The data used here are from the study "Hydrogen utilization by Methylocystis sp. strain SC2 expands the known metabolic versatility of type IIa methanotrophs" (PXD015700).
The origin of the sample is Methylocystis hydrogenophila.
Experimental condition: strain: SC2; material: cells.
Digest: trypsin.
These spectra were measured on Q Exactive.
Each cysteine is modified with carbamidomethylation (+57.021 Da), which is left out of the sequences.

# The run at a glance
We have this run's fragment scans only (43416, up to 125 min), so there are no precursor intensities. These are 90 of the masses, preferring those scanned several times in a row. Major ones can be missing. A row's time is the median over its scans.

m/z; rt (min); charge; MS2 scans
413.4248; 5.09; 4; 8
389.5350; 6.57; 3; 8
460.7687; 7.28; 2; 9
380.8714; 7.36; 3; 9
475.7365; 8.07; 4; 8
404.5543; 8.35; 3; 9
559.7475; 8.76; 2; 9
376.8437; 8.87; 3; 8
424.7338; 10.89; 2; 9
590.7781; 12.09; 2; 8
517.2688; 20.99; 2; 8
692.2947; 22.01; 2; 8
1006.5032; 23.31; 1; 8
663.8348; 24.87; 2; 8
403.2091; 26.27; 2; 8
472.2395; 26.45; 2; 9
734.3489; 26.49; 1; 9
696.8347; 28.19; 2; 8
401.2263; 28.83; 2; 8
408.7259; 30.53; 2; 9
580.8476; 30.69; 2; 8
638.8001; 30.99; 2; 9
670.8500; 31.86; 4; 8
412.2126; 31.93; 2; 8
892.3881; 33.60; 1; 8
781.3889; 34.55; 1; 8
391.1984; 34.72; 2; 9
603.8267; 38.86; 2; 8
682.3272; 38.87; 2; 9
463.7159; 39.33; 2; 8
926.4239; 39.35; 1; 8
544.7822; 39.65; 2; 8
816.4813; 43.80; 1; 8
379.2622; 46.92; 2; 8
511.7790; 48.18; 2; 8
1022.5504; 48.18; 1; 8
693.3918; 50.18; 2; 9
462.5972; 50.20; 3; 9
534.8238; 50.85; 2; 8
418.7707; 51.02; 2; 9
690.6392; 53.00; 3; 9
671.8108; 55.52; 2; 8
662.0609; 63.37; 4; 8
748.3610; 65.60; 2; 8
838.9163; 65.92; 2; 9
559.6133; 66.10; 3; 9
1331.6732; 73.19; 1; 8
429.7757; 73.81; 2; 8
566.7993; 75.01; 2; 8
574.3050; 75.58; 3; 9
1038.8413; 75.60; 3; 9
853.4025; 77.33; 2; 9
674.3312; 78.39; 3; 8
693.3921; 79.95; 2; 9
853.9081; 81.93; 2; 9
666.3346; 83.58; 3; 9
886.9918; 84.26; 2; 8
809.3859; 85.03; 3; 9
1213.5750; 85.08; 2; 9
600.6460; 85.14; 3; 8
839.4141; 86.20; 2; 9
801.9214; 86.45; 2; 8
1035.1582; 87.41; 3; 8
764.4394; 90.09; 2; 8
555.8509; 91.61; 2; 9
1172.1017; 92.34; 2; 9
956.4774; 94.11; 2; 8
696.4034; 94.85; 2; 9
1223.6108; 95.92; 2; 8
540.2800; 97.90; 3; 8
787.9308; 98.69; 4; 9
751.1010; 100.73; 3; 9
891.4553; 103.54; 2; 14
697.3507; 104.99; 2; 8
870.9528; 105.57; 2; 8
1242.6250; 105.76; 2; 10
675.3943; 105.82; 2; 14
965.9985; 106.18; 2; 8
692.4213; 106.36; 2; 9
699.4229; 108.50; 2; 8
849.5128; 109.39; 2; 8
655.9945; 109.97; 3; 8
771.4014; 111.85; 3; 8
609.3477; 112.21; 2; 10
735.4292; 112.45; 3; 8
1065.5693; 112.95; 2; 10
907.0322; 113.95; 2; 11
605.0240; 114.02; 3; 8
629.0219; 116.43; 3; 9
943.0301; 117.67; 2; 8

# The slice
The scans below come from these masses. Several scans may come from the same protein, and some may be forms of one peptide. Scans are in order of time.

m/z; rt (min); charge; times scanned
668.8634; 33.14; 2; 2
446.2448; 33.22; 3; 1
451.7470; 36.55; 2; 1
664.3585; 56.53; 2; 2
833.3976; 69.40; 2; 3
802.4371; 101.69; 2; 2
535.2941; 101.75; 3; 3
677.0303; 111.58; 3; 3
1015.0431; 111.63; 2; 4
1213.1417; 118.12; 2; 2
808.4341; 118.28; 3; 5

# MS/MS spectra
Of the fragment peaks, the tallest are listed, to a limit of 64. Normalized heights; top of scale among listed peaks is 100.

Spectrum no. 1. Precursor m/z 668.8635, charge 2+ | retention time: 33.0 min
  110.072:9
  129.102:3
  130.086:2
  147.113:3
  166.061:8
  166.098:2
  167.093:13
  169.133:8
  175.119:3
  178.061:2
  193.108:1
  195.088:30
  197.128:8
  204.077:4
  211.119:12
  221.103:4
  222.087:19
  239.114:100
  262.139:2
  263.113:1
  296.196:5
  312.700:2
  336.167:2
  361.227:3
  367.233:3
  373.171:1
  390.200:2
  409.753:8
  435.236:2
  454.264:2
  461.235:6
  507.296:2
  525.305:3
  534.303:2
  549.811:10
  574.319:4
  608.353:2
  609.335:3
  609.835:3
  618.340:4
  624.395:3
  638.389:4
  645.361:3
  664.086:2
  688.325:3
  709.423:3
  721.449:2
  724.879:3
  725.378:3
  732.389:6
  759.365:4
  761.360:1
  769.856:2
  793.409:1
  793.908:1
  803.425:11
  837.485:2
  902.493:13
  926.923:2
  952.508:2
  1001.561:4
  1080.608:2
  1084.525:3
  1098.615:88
Peak labels: 110.072 is H immonium, 129.102 is y1-H2O, 130.086 is y1-NH3, 147.113 is y1, 169.133 is int. PV-CO, 197.128 is int. PV, 211.119 is a2, 221.103 is b2-H2O, 239.114 is b2, 262.139 is y2, 296.196 is int. PVV, 336.167 is b3, 367.233 is int. PVVA, 373.171 is y3-NH3, 390.200 is y3, 435.236 is b4, 454.264 is int. PVVAS, 461.235 is y4, 525.305 is int. PVVASA, 534.303 is b5, 549.811 is y11++, 574.319 is y5, 609.335 is y12-H2O++, 609.835 is y12-H2O++ M+1, 618.340 is y12++, 645.361 is y6, 732.389 is y7, 803.425 is y8, 902.493 is y9, 1001.561 is y10, 1080.608 is y11-H2O, 1098.615 is y11
Best hit: THPVVASALAQDK
Estimated probability: 99%
Source protein: Carbonic anhydrase (F7D13_03315, A0ABX6EET7, Methylocystis rosea)

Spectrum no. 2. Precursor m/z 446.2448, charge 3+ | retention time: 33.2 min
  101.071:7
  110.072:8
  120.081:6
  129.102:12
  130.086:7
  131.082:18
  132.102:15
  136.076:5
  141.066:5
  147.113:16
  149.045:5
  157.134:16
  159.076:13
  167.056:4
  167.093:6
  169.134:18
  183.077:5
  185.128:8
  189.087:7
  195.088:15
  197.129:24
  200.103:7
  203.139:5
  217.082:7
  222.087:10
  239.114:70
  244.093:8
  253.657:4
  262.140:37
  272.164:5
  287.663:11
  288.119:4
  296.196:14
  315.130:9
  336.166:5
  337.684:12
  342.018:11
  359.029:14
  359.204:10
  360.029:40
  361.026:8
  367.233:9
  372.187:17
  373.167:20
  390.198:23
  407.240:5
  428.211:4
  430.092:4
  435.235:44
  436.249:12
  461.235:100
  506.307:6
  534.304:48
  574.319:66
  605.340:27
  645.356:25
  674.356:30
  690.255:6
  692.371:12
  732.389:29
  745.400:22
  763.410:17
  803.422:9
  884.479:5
Same neutral mass as scan 1, in a different charge state and at about the same time. Recurring here: that scan's y1, y2, y3, y4, y5, y6, y7 and y8.
Peak labels: 101.071 is Q immonium, 110.072 is H immonium, 129.102 is y1-H2O, 130.086 is y1-NH3, 131.082 is int. AS-CO, 141.066 is int. AS-H2O, 147.113 is y1, 157.134 is int. AL-CO, 159.076 is int. AS, 169.134 is int. PV-CO, 185.128 is int. AL, 197.129 is int. PV, 200.103 is int. AQ, 239.114 is b2, 244.093 is int. QD, 262.140 is y2, 287.663 is y5++, 296.196 is int. PVV, 315.130 is int. AQD, 336.166 is b3, 337.684 is b7-H2O++, 367.233 is int. PVVA, 372.187 is y3-H2O, 373.167 is y3-NH3, 390.198 is y3, 407.240 is a4, 428.211 is int. LAQD, 435.235 is b4, 461.235 is y4, 506.307 is a5, 534.304 is b5, 574.319 is y5, 605.340 is b6, 645.356 is y6, 674.356 is b7-H2O, 692.371 is b7, 732.389 is y7, 745.400 is b8-H2O, 763.410 is b8, 803.422 is y8, 884.479 is y9-H2O
Best hit: THPVVASALAQDK
Estimated probability: 99%
Source protein: Carbonic anhydrase (F7D13_03315, A0ABX6EET7, Methylocystis rosea)

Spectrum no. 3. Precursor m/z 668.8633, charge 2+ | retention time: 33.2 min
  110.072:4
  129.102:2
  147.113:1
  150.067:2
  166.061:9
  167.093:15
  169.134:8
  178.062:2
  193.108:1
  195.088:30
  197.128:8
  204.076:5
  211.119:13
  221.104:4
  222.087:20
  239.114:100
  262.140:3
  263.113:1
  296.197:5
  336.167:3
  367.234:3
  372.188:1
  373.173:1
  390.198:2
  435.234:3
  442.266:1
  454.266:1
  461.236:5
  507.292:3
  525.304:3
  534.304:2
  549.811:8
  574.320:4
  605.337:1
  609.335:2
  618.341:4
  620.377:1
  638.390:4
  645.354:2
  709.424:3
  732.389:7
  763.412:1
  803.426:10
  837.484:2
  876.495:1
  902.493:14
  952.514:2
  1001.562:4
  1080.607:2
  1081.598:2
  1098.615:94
Same precursor as scan 1 and at about the same time. Shared peaks include that scan's y6, y7, y8, y9, y10, y11, y11++ and y12++.
Peak labels: 110.072 is H immonium, 129.102 is y1-H2O, 147.113 is y1, 169.134 is int. PV-CO, 197.128 is int. PV, 211.119 is a2, 221.104 is b2-H2O, 239.114 is b2, 262.140 is y2, 296.197 is int. PVV, 336.167 is b3, 367.234 is int. PVVA, 372.188 is y3-H2O, 373.173 is y3-NH3, 390.198 is y3, 435.234 is b4, 454.266 is int. PVVAS, 461.236 is y4, 525.304 is int. PVVASA, 534.304 is b5, 549.811 is y11++, 574.320 is y5, 605.337 is b6, 609.335 is y12-H2O++, 618.341 is y12++, 645.354 is y6, 732.389 is y7, 763.412 is b8, 803.426 is y8, 876.495 is b9, 902.493 is y9, 1001.562 is y10, 1080.607 is y11-H2O, 1081.598 is y11-NH3, 1098.615 is y11
Best hit: THPVVASALAQDK
Estimated probability: 99%
Source protein: Carbonic anhydrase (F7D13_03315, A0ABX6EET7, Methylocystis rosea)

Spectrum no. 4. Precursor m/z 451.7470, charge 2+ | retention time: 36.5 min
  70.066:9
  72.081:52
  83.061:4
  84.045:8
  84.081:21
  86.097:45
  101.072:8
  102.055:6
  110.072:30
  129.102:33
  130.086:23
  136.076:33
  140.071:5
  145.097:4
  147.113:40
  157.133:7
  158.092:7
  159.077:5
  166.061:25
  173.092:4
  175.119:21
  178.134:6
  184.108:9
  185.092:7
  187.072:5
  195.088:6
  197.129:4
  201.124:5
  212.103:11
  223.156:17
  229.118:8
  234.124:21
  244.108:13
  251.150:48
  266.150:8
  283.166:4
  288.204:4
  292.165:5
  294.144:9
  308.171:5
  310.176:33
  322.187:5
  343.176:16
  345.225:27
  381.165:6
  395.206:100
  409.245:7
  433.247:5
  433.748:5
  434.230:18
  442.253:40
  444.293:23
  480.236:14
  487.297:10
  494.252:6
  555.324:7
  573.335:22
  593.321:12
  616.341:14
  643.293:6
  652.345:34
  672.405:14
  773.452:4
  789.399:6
Peak labels: 72.081 is V immonium, 84.081 is K-NH3 immonium, 86.097 is L/I immonium, 110.072 is H immonium, 129.102 is y1-H2O, 130.086 is y1-NH3, 136.076 is Y immonium, 147.113 is y1, 195.088 is int. HG, 223.156 is a2, 244.108 is int. GW, 251.150 is b2, 292.165 is y2-H2O, 308.171 is b3, 310.176 is y2, 343.176 is int. GWV, 381.165 is int. HGW, 395.206 is y6++, 409.245 is y3, 480.236 is int. HGWV, 494.252 is b4, 593.321 is b5, 652.345 is y5, 789.399 is y6
Best hit: LHGWVYK
Estimated probability: 99%
Source protein: Carbonic anhydrase (F7D13_03315, A0ABX6EET7, Methylocystis rosea)

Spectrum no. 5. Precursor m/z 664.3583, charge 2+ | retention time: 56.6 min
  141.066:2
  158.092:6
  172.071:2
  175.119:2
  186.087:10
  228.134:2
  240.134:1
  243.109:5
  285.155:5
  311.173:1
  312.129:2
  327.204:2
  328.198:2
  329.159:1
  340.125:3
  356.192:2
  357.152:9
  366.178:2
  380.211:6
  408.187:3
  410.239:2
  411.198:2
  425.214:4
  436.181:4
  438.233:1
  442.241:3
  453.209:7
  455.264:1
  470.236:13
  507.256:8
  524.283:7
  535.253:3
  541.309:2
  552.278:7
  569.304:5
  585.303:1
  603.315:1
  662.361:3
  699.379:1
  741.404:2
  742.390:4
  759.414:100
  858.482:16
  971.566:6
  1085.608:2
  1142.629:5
Peak labels: 158.092 is a2, 172.071 is int. GN, 175.119 is y1, 186.087 is b2, 228.134 is int. NL, 243.109 is b3, 285.155 is int. GNL, 327.204 is int. NLV, 328.198 is y3-NH3, 329.159 is a4, 340.125 is b4-NH3, 356.192 is int. AGNL, 357.152 is b4, 380.211 is y7++, 442.241 is a5, 453.209 is b5-NH3, 470.236 is b5, 541.309 is a6, 552.278 is b6-NH3, 569.304 is b6, 585.303 is int. PPYGAV, 662.361 is y6, 742.390 is y7-NH3, 759.414 is y7, 858.482 is y8, 971.566 is y9, 1085.608 is y10, 1142.629 is y11
Best hit: NAGNLVPPYGAVR
Estimated probability: 99%
Source protein: Carbonic anhydrase (F7D13_03315, A0ABX6EET7, Methylocystis rosea)

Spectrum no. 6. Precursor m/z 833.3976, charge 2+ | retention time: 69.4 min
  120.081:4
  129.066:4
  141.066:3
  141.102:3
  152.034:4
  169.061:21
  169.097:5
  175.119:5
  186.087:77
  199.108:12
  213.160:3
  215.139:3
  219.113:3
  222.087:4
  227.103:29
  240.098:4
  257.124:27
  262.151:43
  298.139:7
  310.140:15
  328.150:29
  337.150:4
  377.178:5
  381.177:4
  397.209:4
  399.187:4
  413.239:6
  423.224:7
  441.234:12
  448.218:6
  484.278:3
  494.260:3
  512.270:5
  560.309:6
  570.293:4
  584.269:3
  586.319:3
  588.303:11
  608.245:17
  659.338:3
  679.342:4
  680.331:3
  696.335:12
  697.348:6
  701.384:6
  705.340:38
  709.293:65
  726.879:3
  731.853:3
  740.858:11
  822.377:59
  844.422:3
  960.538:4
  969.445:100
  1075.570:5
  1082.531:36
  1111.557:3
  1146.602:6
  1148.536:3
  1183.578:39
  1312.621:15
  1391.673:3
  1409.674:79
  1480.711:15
Peak labels: 120.081 is F immonium, 141.102 is int. AP-CO, 169.061 is b2-NH3, 169.097 is int. AP, 175.119 is y1, 186.087 is b2, 199.108 is int. PE-CO, 215.139 is int. TL, 227.103 is int. PE, 240.098 is b3-NH3, 257.124 is b3, 262.151 is y2, 298.139 is int. APE, 310.140 is int. PET-H2O, 328.150 is int. PET, 337.150 is b4-NH3, 377.178 is y3, 399.187 is int. APET, 441.234 is int. PETL, 448.218 is y4, 584.269 is b6, 588.303 is int. PETLF, 608.245 is y5, 679.342 is b7-H2O, 680.331 is b7-NH3, 696.335 is y12-H2O++, 697.348 is b7, 701.384 is int. PETLFI, 705.340 is y12++, 709.293 is y6, 731.853 is y13-H2O++, 740.858 is y13++, 822.377 is y7, 844.422 is b8, 969.445 is y8, 1082.531 is y9, 1183.578 is y10, 1312.621 is y11, 1391.673 is y12-H2O, 1409.674 is y12, 1480.711 is y13
Best hit: GQAPETLFITCADSR
Estimated probability: 99%
Source protein: Carbonic anhydrase (F7D13_03315, A0ABX6EET7, Methylocystis rosea)

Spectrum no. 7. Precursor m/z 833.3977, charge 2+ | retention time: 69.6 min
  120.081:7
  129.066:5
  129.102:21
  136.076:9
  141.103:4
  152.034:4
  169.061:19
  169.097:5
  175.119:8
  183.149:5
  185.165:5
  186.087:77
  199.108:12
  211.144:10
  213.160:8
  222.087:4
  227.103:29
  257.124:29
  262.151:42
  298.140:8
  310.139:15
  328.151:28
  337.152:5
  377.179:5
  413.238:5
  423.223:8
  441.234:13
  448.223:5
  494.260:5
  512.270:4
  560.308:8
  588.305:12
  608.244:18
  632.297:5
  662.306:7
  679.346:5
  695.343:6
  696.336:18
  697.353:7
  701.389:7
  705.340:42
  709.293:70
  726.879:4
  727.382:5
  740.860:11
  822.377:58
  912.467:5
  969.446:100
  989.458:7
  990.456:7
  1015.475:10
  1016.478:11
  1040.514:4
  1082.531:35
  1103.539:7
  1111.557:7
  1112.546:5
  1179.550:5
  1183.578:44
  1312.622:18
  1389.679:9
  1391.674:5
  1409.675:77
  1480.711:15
The same precursor as scan 6 and at about the same time. The peaks in common include scan 6's y8, y9, y10, y11, y12, y12++, y13 and y13++.
Peak labels: 120.081 is F immonium, 141.103 is int. AP-CO, 169.061 is b2-NH3, 169.097 is int. AP, 175.119 is y1, 186.087 is b2, 199.108 is int. PE-CO, 227.103 is int. PE, 257.124 is b3, 262.151 is y2, 298.140 is int. APE, 310.139 is int. PET-H2O, 328.151 is int. PET, 337.152 is b4-NH3, 377.179 is y3, 441.234 is int. PETL, 588.305 is int. PETLF, 608.244 is y5, 679.346 is b7-H2O, 696.336 is y12-H2O++, 697.353 is b7, 701.389 is int. PETLFI, 705.340 is y12++, 709.293 is y6, 740.860 is y13++, 822.377 is y7, 969.446 is y8, 1082.531 is y9, 1183.578 is y10, 1312.622 is y11, 1391.674 is y12-H2O, 1409.675 is y12, 1480.711 is y13
Best hit: GQAPETLFITCADSR
Estimated probability: 99%
Source protein: Carbonic anhydrase (F7D13_03315, A0ABX6EET7, Methylocystis rosea)

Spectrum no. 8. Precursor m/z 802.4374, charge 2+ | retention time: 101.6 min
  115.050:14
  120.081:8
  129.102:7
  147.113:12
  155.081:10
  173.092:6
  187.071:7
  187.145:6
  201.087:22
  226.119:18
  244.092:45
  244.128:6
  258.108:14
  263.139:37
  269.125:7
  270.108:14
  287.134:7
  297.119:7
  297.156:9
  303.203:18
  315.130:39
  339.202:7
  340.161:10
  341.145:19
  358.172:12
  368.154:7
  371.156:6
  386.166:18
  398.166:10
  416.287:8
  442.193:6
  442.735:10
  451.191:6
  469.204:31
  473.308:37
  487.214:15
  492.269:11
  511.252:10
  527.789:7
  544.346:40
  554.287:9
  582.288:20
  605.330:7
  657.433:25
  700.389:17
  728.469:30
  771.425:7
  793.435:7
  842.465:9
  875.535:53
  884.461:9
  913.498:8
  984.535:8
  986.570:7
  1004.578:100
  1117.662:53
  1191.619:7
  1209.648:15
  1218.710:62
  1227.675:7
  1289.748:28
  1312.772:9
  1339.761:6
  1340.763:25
Peak labels: 115.050 is b2, 120.081 is F immonium, 129.102 is y1-H2O, 147.113 is y1, 155.081 is int. AT-H2O, 173.092 is int. AT, 187.071 is int. GE, 201.087 is int. EA, 226.119 is int. AAT-H2O, 244.092 is b3, 244.128 is int. AAT, 258.108 is int. GEA, 287.134 is a4, 297.119 is b4-H2O, 303.203 is y3, 315.130 is b4, 358.172 is a5, 368.154 is b5-H2O, 386.166 is b5, 416.287 is y4, 469.204 is b6-H2O, 473.308 is y5, 487.214 is b6, 544.346 is y6, 582.288 is b7-H2O, 657.433 is y7, 728.469 is y8, 793.435 is precursor-H2O++, 875.535 is y9, 986.570 is y10-H2O, 1004.578 is y10, 1117.662 is y11, 1218.710 is y12, 1289.748 is y13
Best hit: GGEAATIEFAIAGLGVK
Estimated probability: 99%
Source protein: Carbonic anhydrase (F7D13_03315, A0ABX6EET7, Methylocystis rosea)

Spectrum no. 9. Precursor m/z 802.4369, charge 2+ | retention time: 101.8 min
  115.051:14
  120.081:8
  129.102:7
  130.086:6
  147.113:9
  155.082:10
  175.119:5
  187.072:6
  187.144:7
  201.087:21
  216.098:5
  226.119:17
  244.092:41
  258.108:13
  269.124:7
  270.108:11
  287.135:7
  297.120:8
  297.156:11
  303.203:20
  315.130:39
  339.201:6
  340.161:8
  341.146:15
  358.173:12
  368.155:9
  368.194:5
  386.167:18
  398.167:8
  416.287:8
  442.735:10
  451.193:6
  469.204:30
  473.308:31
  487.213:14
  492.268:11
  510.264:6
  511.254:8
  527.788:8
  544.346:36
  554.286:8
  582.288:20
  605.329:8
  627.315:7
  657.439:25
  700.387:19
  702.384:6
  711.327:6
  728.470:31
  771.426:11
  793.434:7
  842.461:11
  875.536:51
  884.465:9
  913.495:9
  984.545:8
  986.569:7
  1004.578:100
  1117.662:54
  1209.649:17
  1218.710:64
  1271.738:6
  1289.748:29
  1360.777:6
Same precursor as scan 8 and at about the same time. Recurring here: that scan's y5, y6, y8, y9, y10, y11, y12 and y13.
Peak labels: 115.051 is b2, 120.081 is F immonium, 129.102 is y1-H2O, 130.086 is y1-NH3, 147.113 is y1, 187.072 is int. GE, 201.087 is int. EA, 216.098 is a3, 244.092 is b3, 258.108 is int. GEA, 287.135 is a4, 297.120 is b4-H2O, 303.203 is y3, 315.130 is b4, 358.173 is a5, 368.155 is b5-H2O, 386.167 is b5, 416.287 is y4, 469.204 is b6-H2O, 473.308 is y5, 487.213 is b6, 544.346 is y6, 582.288 is b7-H2O, 711.327 is b8-H2O, 728.470 is y8, 793.434 is precursor-H2O++, 875.536 is y9, 986.569 is y10-H2O, 1004.578 is y10, 1117.662 is y11, 1218.710 is y12, 1271.738 is y13-H2O, 1289.748 is y13, 1360.777 is y14
Best hit: GGEAATIEFAIAGLGVK
Estimated probability: 99%
Source protein: Carbonic anhydrase (F7D13_03315, A0ABX6EET7, Methylocystis rosea)

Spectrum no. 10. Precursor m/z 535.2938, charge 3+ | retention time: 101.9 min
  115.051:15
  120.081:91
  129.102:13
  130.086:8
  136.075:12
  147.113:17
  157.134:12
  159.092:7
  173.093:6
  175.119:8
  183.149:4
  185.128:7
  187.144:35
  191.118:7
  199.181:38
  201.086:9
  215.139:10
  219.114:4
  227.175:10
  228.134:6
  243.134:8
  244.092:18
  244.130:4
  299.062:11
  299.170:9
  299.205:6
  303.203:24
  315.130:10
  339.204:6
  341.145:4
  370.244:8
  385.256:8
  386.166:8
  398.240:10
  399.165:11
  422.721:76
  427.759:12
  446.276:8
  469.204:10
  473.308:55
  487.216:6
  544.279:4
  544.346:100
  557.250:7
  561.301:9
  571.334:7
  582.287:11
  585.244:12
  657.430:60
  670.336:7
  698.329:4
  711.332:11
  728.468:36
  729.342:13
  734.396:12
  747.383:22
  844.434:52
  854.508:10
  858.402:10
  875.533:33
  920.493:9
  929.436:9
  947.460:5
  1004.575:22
The same neutral mass as scan 9, at another charge and at about the same time. The peaks in common include that scan's b6, y1, y3, y5, y6, y8, y9 and y10.
Peak labels: 115.051 is b2, 120.081 is F immonium, 129.102 is y1-H2O, 130.086 is y1-NH3, 147.113 is y1, 157.134 is int. AI-CO, 173.093 is int. AT, 185.128 is int. AI, 187.144 is int. TI-CO, 191.118 is int. FA-CO, 201.086 is int. EA, 215.139 is int. TI, 219.114 is int. FA, 228.134 is int. GLG, 243.134 is int. IE, 244.092 is b3, 244.130 is int. AAT, 299.170 is int. AGLG, 303.203 is y3, 315.130 is b4, 386.166 is b5, 469.204 is b6-H2O, 473.308 is y5, 487.216 is b6, 544.346 is y6, 582.287 is b7-H2O, 657.430 is y7, 711.332 is b8-H2O, 728.468 is y8, 729.342 is b8, 858.402 is b9-H2O, 875.533 is y9, 929.436 is b10-H2O, 1004.575 is y10
Best hit: GGEAATIEFAIAGLGVK
Estimated probability: 99%
Source protein: Carbonic anhydrase (F7D13_03315, A0ABX6EET7, Methylocystis rosea)

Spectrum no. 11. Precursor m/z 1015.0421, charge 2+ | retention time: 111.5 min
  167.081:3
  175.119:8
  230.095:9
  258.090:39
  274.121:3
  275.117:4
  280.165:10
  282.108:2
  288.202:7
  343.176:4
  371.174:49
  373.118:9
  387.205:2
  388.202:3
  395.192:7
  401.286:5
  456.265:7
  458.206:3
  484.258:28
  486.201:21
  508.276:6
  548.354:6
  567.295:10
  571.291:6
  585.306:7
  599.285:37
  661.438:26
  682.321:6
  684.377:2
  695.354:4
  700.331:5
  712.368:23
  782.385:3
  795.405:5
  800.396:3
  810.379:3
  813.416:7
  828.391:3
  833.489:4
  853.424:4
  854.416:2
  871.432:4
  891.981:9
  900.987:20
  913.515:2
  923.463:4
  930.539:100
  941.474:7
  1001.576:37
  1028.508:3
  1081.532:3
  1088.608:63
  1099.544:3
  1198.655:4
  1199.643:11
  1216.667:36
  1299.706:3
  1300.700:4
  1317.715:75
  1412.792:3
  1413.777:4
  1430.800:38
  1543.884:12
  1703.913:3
Peak labels: 175.119 is y1, 230.095 is int. PC-CO, 258.090 is int. PC, 274.121 is int. CL, 288.202 is y2, 371.174 is int. PCL, 373.118 is int. DPC, 387.205 is int. CLL, 401.286 is y3, 458.206 is a4, 484.258 is int. PCLL, 486.201 is b4, 548.354 is y4, 571.291 is a5, 585.306 is int. PCLLT, 599.285 is b5, 661.438 is y5, 684.377 is a6, 712.368 is b6, 795.405 is b7-H2O, 813.416 is b7, 833.489 is y7, 891.981 is y16-H2O++, 900.987 is y16++, 913.515 is y8-NH3, 923.463 is b8-H2O, 930.539 is y8, 941.474 is b8, 1001.576 is y9, 1028.508 is b9, 1081.532 is b10-H2O, 1088.608 is y10, 1099.544 is b10, 1198.655 is y11-H2O, 1199.643 is y11-NH3, 1216.667 is y11, 1299.706 is y12-H2O, 1300.700 is y12-H2O M+1, 1317.715 is y12, 1412.792 is y13-H2O, 1413.777 is y13-NH3, 1430.800 is y13, 1543.884 is y14, 1703.913 is y15
Best hit: IDPCLLTQSAPGDLFILR
Estimated probability: 99%
Source protein: Carbonic anhydrase (F7D13_03315, A0ABX6EET7, Methylocystis rosea)

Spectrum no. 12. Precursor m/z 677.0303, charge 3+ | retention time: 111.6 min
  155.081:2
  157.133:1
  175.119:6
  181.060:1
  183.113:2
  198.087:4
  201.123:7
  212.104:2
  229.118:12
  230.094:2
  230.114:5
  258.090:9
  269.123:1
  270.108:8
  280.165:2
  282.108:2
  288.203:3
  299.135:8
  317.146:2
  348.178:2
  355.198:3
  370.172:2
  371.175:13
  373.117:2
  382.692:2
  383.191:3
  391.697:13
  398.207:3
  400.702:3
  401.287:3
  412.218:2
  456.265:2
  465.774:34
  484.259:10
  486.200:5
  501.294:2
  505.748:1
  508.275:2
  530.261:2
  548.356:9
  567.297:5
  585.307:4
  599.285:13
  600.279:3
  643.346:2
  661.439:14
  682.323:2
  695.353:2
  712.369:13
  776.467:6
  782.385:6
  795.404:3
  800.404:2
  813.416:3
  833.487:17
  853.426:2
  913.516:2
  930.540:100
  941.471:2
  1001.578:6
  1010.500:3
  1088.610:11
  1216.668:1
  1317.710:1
Same neutral mass as scan 11, in a different charge state and at about the same time. The peaks in common include scan 11's y4, y5, y7, y8, y9, y10, y11 and y12.
Peak labels: 155.081 is int. PG, 175.119 is y1, 201.123 is a2, 212.104 is int. TQ-H2O, 229.118 is b2, 230.094 is int. PC-CO, 230.114 is int. TQ, 258.090 is int. PC, 270.108 is int. PGD, 288.203 is y2, 299.135 is int. TQS-H2O, 317.146 is int. TQS, 371.175 is int. PCL, 373.117 is int. DPC, 383.191 is int. PGDL, 401.287 is y3, 465.774 is y8++, 484.259 is int. PCLL, 486.200 is b4, 501.294 is y9++, 530.261 is int. PGDLF, 548.356 is y4, 585.307 is int. PCLLT, 599.285 is b5, 643.346 is int. PGDLFI, 661.439 is y5, 712.369 is b6, 776.467 is y6, 795.404 is b7-H2O, 813.416 is b7, 833.487 is y7, 913.516 is y8-NH3, 930.540 is y8, 941.471 is b8, 1001.578 is y9, 1010.500 is b9-H2O, 1088.610 is y10, 1216.668 is y11, 1317.710 is y12
Best hit: IDPCLLTQSAPGDLFILR
Estimated probability: 99%
Source protein: Carbonic anhydrase (F7D13_03315, A0ABX6EET7, Methylocystis rosea)

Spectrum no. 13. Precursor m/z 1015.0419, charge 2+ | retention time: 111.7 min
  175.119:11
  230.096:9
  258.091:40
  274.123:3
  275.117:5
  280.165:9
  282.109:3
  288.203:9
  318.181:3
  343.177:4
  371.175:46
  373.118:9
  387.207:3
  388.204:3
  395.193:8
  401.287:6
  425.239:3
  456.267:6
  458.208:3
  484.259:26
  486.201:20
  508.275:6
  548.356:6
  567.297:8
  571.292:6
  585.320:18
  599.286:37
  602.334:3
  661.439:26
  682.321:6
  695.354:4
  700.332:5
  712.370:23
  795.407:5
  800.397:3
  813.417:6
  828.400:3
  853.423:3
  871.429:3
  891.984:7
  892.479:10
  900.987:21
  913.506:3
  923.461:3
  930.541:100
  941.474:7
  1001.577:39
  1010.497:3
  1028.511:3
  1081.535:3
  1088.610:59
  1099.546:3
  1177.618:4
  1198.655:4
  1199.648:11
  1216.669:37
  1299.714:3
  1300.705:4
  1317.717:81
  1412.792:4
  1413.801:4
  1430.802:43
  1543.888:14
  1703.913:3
The same neutral mass as scan 12, at another charge and at about the same time. The peaks in common include scan 12's y3, y4, y5, y8, y9, y10, y11 and y12.
Peak labels: 175.119 is y1, 230.096 is int. PC-CO, 258.091 is int. PC, 274.123 is int. CL, 288.203 is y2, 371.175 is int. PCL, 373.118 is int. DPC, 387.207 is int. CLL, 401.287 is y3, 458.208 is a4, 484.259 is int. PCLL, 486.201 is b4, 548.356 is y4, 571.292 is a5, 599.286 is b5, 661.439 is y5, 712.370 is b6, 795.407 is b7-H2O, 813.417 is b7, 891.984 is y16-H2O++, 892.479 is y16-NH3++, 900.987 is y16++, 913.506 is y8-NH3, 923.461 is b8-H2O, 930.541 is y8, 941.474 is b8, 1001.577 is y9, 1010.497 is b9-H2O, 1028.511 is b9, 1081.535 is b10-H2O, 1088.610 is y10, 1099.546 is b10, 1198.655 is y11-H2O, 1199.648 is y11-NH3, 1216.669 is y11, 1299.714 is y12-H2O, 1317.717 is y12, 1412.792 is y13-H2O, 1413.801 is y13-H2O M+1, 1430.802 is y13, 1543.888 is y14, 1703.913 is y15
Best hit: IDPCLLTQSAPGDLFILR
Estimated probability: 99%
Source protein: Carbonic anhydrase (F7D13_03315, A0ABX6EET7, Methylocystis rosea)

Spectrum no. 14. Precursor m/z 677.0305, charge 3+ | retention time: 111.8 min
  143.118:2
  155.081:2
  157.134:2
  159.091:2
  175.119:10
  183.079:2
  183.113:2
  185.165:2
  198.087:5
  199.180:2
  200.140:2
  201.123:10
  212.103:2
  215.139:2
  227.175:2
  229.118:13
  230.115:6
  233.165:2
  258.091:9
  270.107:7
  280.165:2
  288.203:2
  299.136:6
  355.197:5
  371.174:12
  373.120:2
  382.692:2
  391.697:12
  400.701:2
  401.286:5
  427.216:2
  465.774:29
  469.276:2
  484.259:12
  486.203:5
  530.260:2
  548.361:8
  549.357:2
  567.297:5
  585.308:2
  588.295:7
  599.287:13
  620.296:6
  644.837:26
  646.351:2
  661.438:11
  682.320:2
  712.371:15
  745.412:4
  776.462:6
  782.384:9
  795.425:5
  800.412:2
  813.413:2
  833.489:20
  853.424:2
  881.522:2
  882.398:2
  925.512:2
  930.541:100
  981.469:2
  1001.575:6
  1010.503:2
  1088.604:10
The same neutral mass as scan 11, in a different charge state and at about the same time. Shared peaks include that scan's y2, y3, y4, y5, y7, y8, y9 and y10.
Peak labels: 155.081 is int. PG, 175.119 is y1, 199.180 is int. LL-CO, 201.123 is a2, 212.103 is int. TQ-H2O, 215.139 is int. LT, 227.175 is int. LL, 229.118 is b2, 230.115 is int. TQ, 258.091 is int. PC, 270.107 is int. PGD, 288.203 is y2, 371.174 is int. PCL, 373.120 is int. DPC, 401.286 is y3, 465.774 is y8++, 484.259 is int. PCLL, 486.203 is b4, 530.260 is int. PGDLF, 548.361 is y4, 585.308 is int. PCLLT, 599.287 is b5, 661.438 is y5, 712.371 is b6, 776.462 is y6, 813.413 is b7, 833.489 is y7, 930.541 is y8, 1001.575 is y9, 1010.503 is b9-H2O, 1088.604 is y10
Best hit: IDPCLLTQSAPGDLFILR
Estimated probability: 99%
Source protein: Carbonic anhydrase (F7D13_03315, A0ABX6EET7, Methylocystis rosea)

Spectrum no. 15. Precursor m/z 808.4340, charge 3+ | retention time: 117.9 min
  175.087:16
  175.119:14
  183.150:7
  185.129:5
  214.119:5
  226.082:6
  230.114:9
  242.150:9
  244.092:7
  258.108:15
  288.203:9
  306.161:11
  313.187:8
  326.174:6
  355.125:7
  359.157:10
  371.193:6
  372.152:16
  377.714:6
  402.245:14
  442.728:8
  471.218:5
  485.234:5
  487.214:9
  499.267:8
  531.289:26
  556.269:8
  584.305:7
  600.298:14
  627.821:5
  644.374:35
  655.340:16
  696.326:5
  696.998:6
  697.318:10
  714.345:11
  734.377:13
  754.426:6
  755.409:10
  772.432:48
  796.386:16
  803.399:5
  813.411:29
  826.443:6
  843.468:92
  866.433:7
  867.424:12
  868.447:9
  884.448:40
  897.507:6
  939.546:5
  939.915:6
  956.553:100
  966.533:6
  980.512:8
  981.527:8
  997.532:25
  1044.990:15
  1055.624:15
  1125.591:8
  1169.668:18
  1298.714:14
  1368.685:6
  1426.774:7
Peak labels: 175.119 is y1, 185.129 is int. AI, 214.119 is int. NV, 226.082 is int. EN-H2O, 230.114 is b3, 242.150 is int. QL, 244.092 is int. EN, 258.108 is int. EQ, 288.203 is y2, 313.187 is int. AIQ, 359.157 is b4, 371.193 is int. EQL, 372.152 is int. QEN, 377.714 is y6-H2O++, 402.245 is y3, 471.218 is int. QENV, 485.234 is int. EQLN, 487.214 is b5, 531.289 is y4, 600.298 is b6, 644.374 is y5, 696.326 is b7-H2O, 697.318 is b7-NH3, 714.345 is b7, 754.426 is y6-H2O, 755.409 is y6-NH3, 772.432 is y6, 796.386 is b8-NH3, 813.411 is b8, 826.443 is y7-NH3, 843.468 is y7, 866.433 is b9-H2O, 867.424 is b9-NH3, 884.448 is b9, 956.553 is y8, 980.512 is b10-NH3, 997.532 is b10, 1055.624 is y9, 1125.591 is b11, 1169.668 is y10, 1298.714 is y11, 1368.685 is b13, 1426.774 is y12
Best hit: TGAEQLNVAIQENVLAQLENLR
Estimated probability: 99%
Source protein: Carbonic anhydrase (F7D13_03315, A0ABX6EET7, Methylocystis rosea)

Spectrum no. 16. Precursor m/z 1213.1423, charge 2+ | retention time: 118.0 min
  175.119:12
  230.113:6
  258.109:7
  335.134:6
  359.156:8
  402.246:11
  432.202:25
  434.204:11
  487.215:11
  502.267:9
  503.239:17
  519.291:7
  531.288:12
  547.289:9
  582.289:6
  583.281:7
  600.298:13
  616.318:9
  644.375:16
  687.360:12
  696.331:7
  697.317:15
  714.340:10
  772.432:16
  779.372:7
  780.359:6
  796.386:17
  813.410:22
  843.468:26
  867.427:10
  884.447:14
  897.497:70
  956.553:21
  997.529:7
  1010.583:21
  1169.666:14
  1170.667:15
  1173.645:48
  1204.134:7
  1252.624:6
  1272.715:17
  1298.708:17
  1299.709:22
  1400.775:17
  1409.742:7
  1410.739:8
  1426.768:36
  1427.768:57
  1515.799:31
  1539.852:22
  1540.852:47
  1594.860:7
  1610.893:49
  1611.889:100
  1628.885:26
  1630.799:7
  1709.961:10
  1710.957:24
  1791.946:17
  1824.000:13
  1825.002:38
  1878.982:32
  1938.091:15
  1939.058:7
Peak labels: 175.119 is y1, 230.113 is b3, 258.109 is int. EQ, 359.156 is b4, 402.246 is y3, 487.215 is b5, 531.288 is y4, 582.289 is b6-H2O, 600.298 is b6, 644.375 is y5, 696.331 is b7-H2O, 697.317 is b7-NH3, 714.340 is b7, 772.432 is y6, 796.386 is b8-NH3, 813.410 is b8, 843.468 is y7, 867.427 is b9-NH3, 884.447 is b9, 956.553 is y8, 997.529 is b10, 1169.666 is y10, 1170.667 is y10 M+1, 1204.134 is precursor-NH3++, 1298.708 is y11, 1299.709 is y11 M+1, 1409.742 is y12-H2O, 1410.739 is y12-H2O M+1
Best hit: TGAEQLNVAIQ[+0.9840]ENVLAQLENLR isolated at M+1
Estimated probability: 55%
Lower-ranked matches: TGAEQLNVAIQENVLAQLENLR isolated at M+2 - 25%; TGAEQLNVAIQEN[+0.9840]VLAQLENLR isolated at M+1 - 10%
Either deamidation, or the instrument picked a heavier isotope.
Source protein: Carbonic anhydrase (F7D13_03315, A0ABX6EET7, Methylocystis rosea)

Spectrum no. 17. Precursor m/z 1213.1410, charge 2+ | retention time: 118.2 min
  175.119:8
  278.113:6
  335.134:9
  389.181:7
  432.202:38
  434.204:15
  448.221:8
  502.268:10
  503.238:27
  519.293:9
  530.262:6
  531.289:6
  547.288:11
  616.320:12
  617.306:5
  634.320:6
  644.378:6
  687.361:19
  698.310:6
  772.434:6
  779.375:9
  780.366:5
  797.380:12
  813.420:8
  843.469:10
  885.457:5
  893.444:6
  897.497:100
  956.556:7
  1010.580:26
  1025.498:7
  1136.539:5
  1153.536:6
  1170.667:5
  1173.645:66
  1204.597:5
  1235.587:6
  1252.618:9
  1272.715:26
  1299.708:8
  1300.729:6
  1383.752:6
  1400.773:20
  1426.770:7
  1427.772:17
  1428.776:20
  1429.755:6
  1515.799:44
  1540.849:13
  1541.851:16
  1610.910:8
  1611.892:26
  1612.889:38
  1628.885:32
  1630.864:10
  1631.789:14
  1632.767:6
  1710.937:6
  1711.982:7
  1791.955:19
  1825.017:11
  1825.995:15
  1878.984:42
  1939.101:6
Peak labels: 175.119 is y1, 531.289 is y4, 644.378 is y5, 772.434 is y6, 813.420 is b8, 843.469 is y7, 956.556 is y8, 1170.667 is y10, 1299.708 is y11, 1427.772 is y12, 1428.776 is y12 M+1, 1540.849 is y13, 1541.851 is y13 M+1, 1611.892 is y14, 1612.889 is y14 M+1, 1710.937 is y15, 1825.017 is y16
Best hit: TGAEQLNVAIQEN[+0.9840]VLAQLENLR isolated at M+1
Estimated probability: 75%
Lower-ranked matches: none of these - 25%
Source protein: Carbonic anhydrase (F7D13_03315, A0ABX6EET7, Methylocystis rosea), if the peptide is right

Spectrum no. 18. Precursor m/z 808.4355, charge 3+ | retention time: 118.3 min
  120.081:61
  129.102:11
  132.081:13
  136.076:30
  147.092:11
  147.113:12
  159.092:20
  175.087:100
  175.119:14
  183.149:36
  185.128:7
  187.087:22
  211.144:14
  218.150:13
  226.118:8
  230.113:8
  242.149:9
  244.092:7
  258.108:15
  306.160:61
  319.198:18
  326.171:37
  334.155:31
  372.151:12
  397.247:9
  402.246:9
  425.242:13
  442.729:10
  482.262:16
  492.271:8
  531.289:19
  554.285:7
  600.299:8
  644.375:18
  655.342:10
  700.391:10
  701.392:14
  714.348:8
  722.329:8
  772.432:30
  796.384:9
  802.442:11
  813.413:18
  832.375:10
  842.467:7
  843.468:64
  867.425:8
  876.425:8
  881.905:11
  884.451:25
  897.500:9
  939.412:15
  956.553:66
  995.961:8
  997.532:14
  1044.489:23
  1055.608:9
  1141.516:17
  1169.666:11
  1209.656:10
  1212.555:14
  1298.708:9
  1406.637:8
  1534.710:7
The same precursor as scan 15 and at about the same time. The peaks in common include scan 15's y3, y4, y5, y6, y7, y8, y10 and y11.
Peak labels: 175.119 is y1, 230.113 is b3, 258.108 is int. GAE, 372.151 is int. QEN, 402.246 is y3, 531.289 is y4, 600.299 is b6, 644.375 is y5, 714.348 is b7, 772.432 is y6, 796.384 is b8-NH3, 813.413 is b8, 843.468 is y7, 867.425 is b9-NH3, 884.451 is b9, 956.553 is y8, 997.532 is b10, 1169.666 is y10, 1298.708 is y11
Best hit: TGAEQLNVAIQENVLAQLENLR
Estimated probability: 99%
Source protein: Carbonic anhydrase (F7D13_03315, A0ABX6EET7, Methylocystis rosea)
Looks chimeric with: FWPLDVEGAGHAGYEFYYTAK [z=3] - 147.113 is y1, 218.150 is y2, 319.198 is y3, 334.155 is b2, 482.262 is y4, 1141.516 is y9, 1212.555 is y10, 1406.637 is y12

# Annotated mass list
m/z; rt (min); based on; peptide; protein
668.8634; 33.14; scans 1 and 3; THPVVASALAQDK; Carbonic anhydrase (A0ABX6EET7)
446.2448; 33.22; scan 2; THPVVASALAQDK; Carbonic anhydrase (A0ABX6EET7)
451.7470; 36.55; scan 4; LHGWVYK; Carbonic anhydrase (A0ABX6EET7)
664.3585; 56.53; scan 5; NAGNLVPPYGAVR; Carbonic anhydrase (A0ABX6EET7)
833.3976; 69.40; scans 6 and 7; GQAPETLFITCADSR; Carbonic anhydrase (A0ABX6EET7)
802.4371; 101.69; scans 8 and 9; GGEAATIEFAIAGLGVK; Carbonic anhydrase (A0ABX6EET7)
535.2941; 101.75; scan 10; GGEAATIEFAIAGLGVK; Carbonic anhydrase (A0ABX6EET7)
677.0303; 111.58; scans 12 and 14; IDPCLLTQSAPGDLFILR; Carbonic anhydrase (A0ABX6EET7)
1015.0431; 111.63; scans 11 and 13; IDPCLLTQSAPGDLFILR; Carbonic anhydrase (A0ABX6EET7)
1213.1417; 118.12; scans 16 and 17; TGAEQLNVAIQEN[+0.9840]VLAQLENLR isolated at M+1 (uncertain); Carbonic anhydrase (A0ABX6EET7), if the peptide is right
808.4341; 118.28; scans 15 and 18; TGAEQLNVAIQENVLAQLENLR; Carbonic anhydrase (A0ABX6EET7)

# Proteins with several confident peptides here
- Scans 1, 2, 3, 4, 5, 6, 7, 8, 9, 10, 11, 12, 13, 14, 15, 16 and 18: 7 peptides of Carbonic anhydrase (F7D13_03315, A0ABX6EET7, Methylocystis rosea). These scans cover residues 29-91, 141-175 and 178-184 of its 222 residues. Scan 17 may belong here too.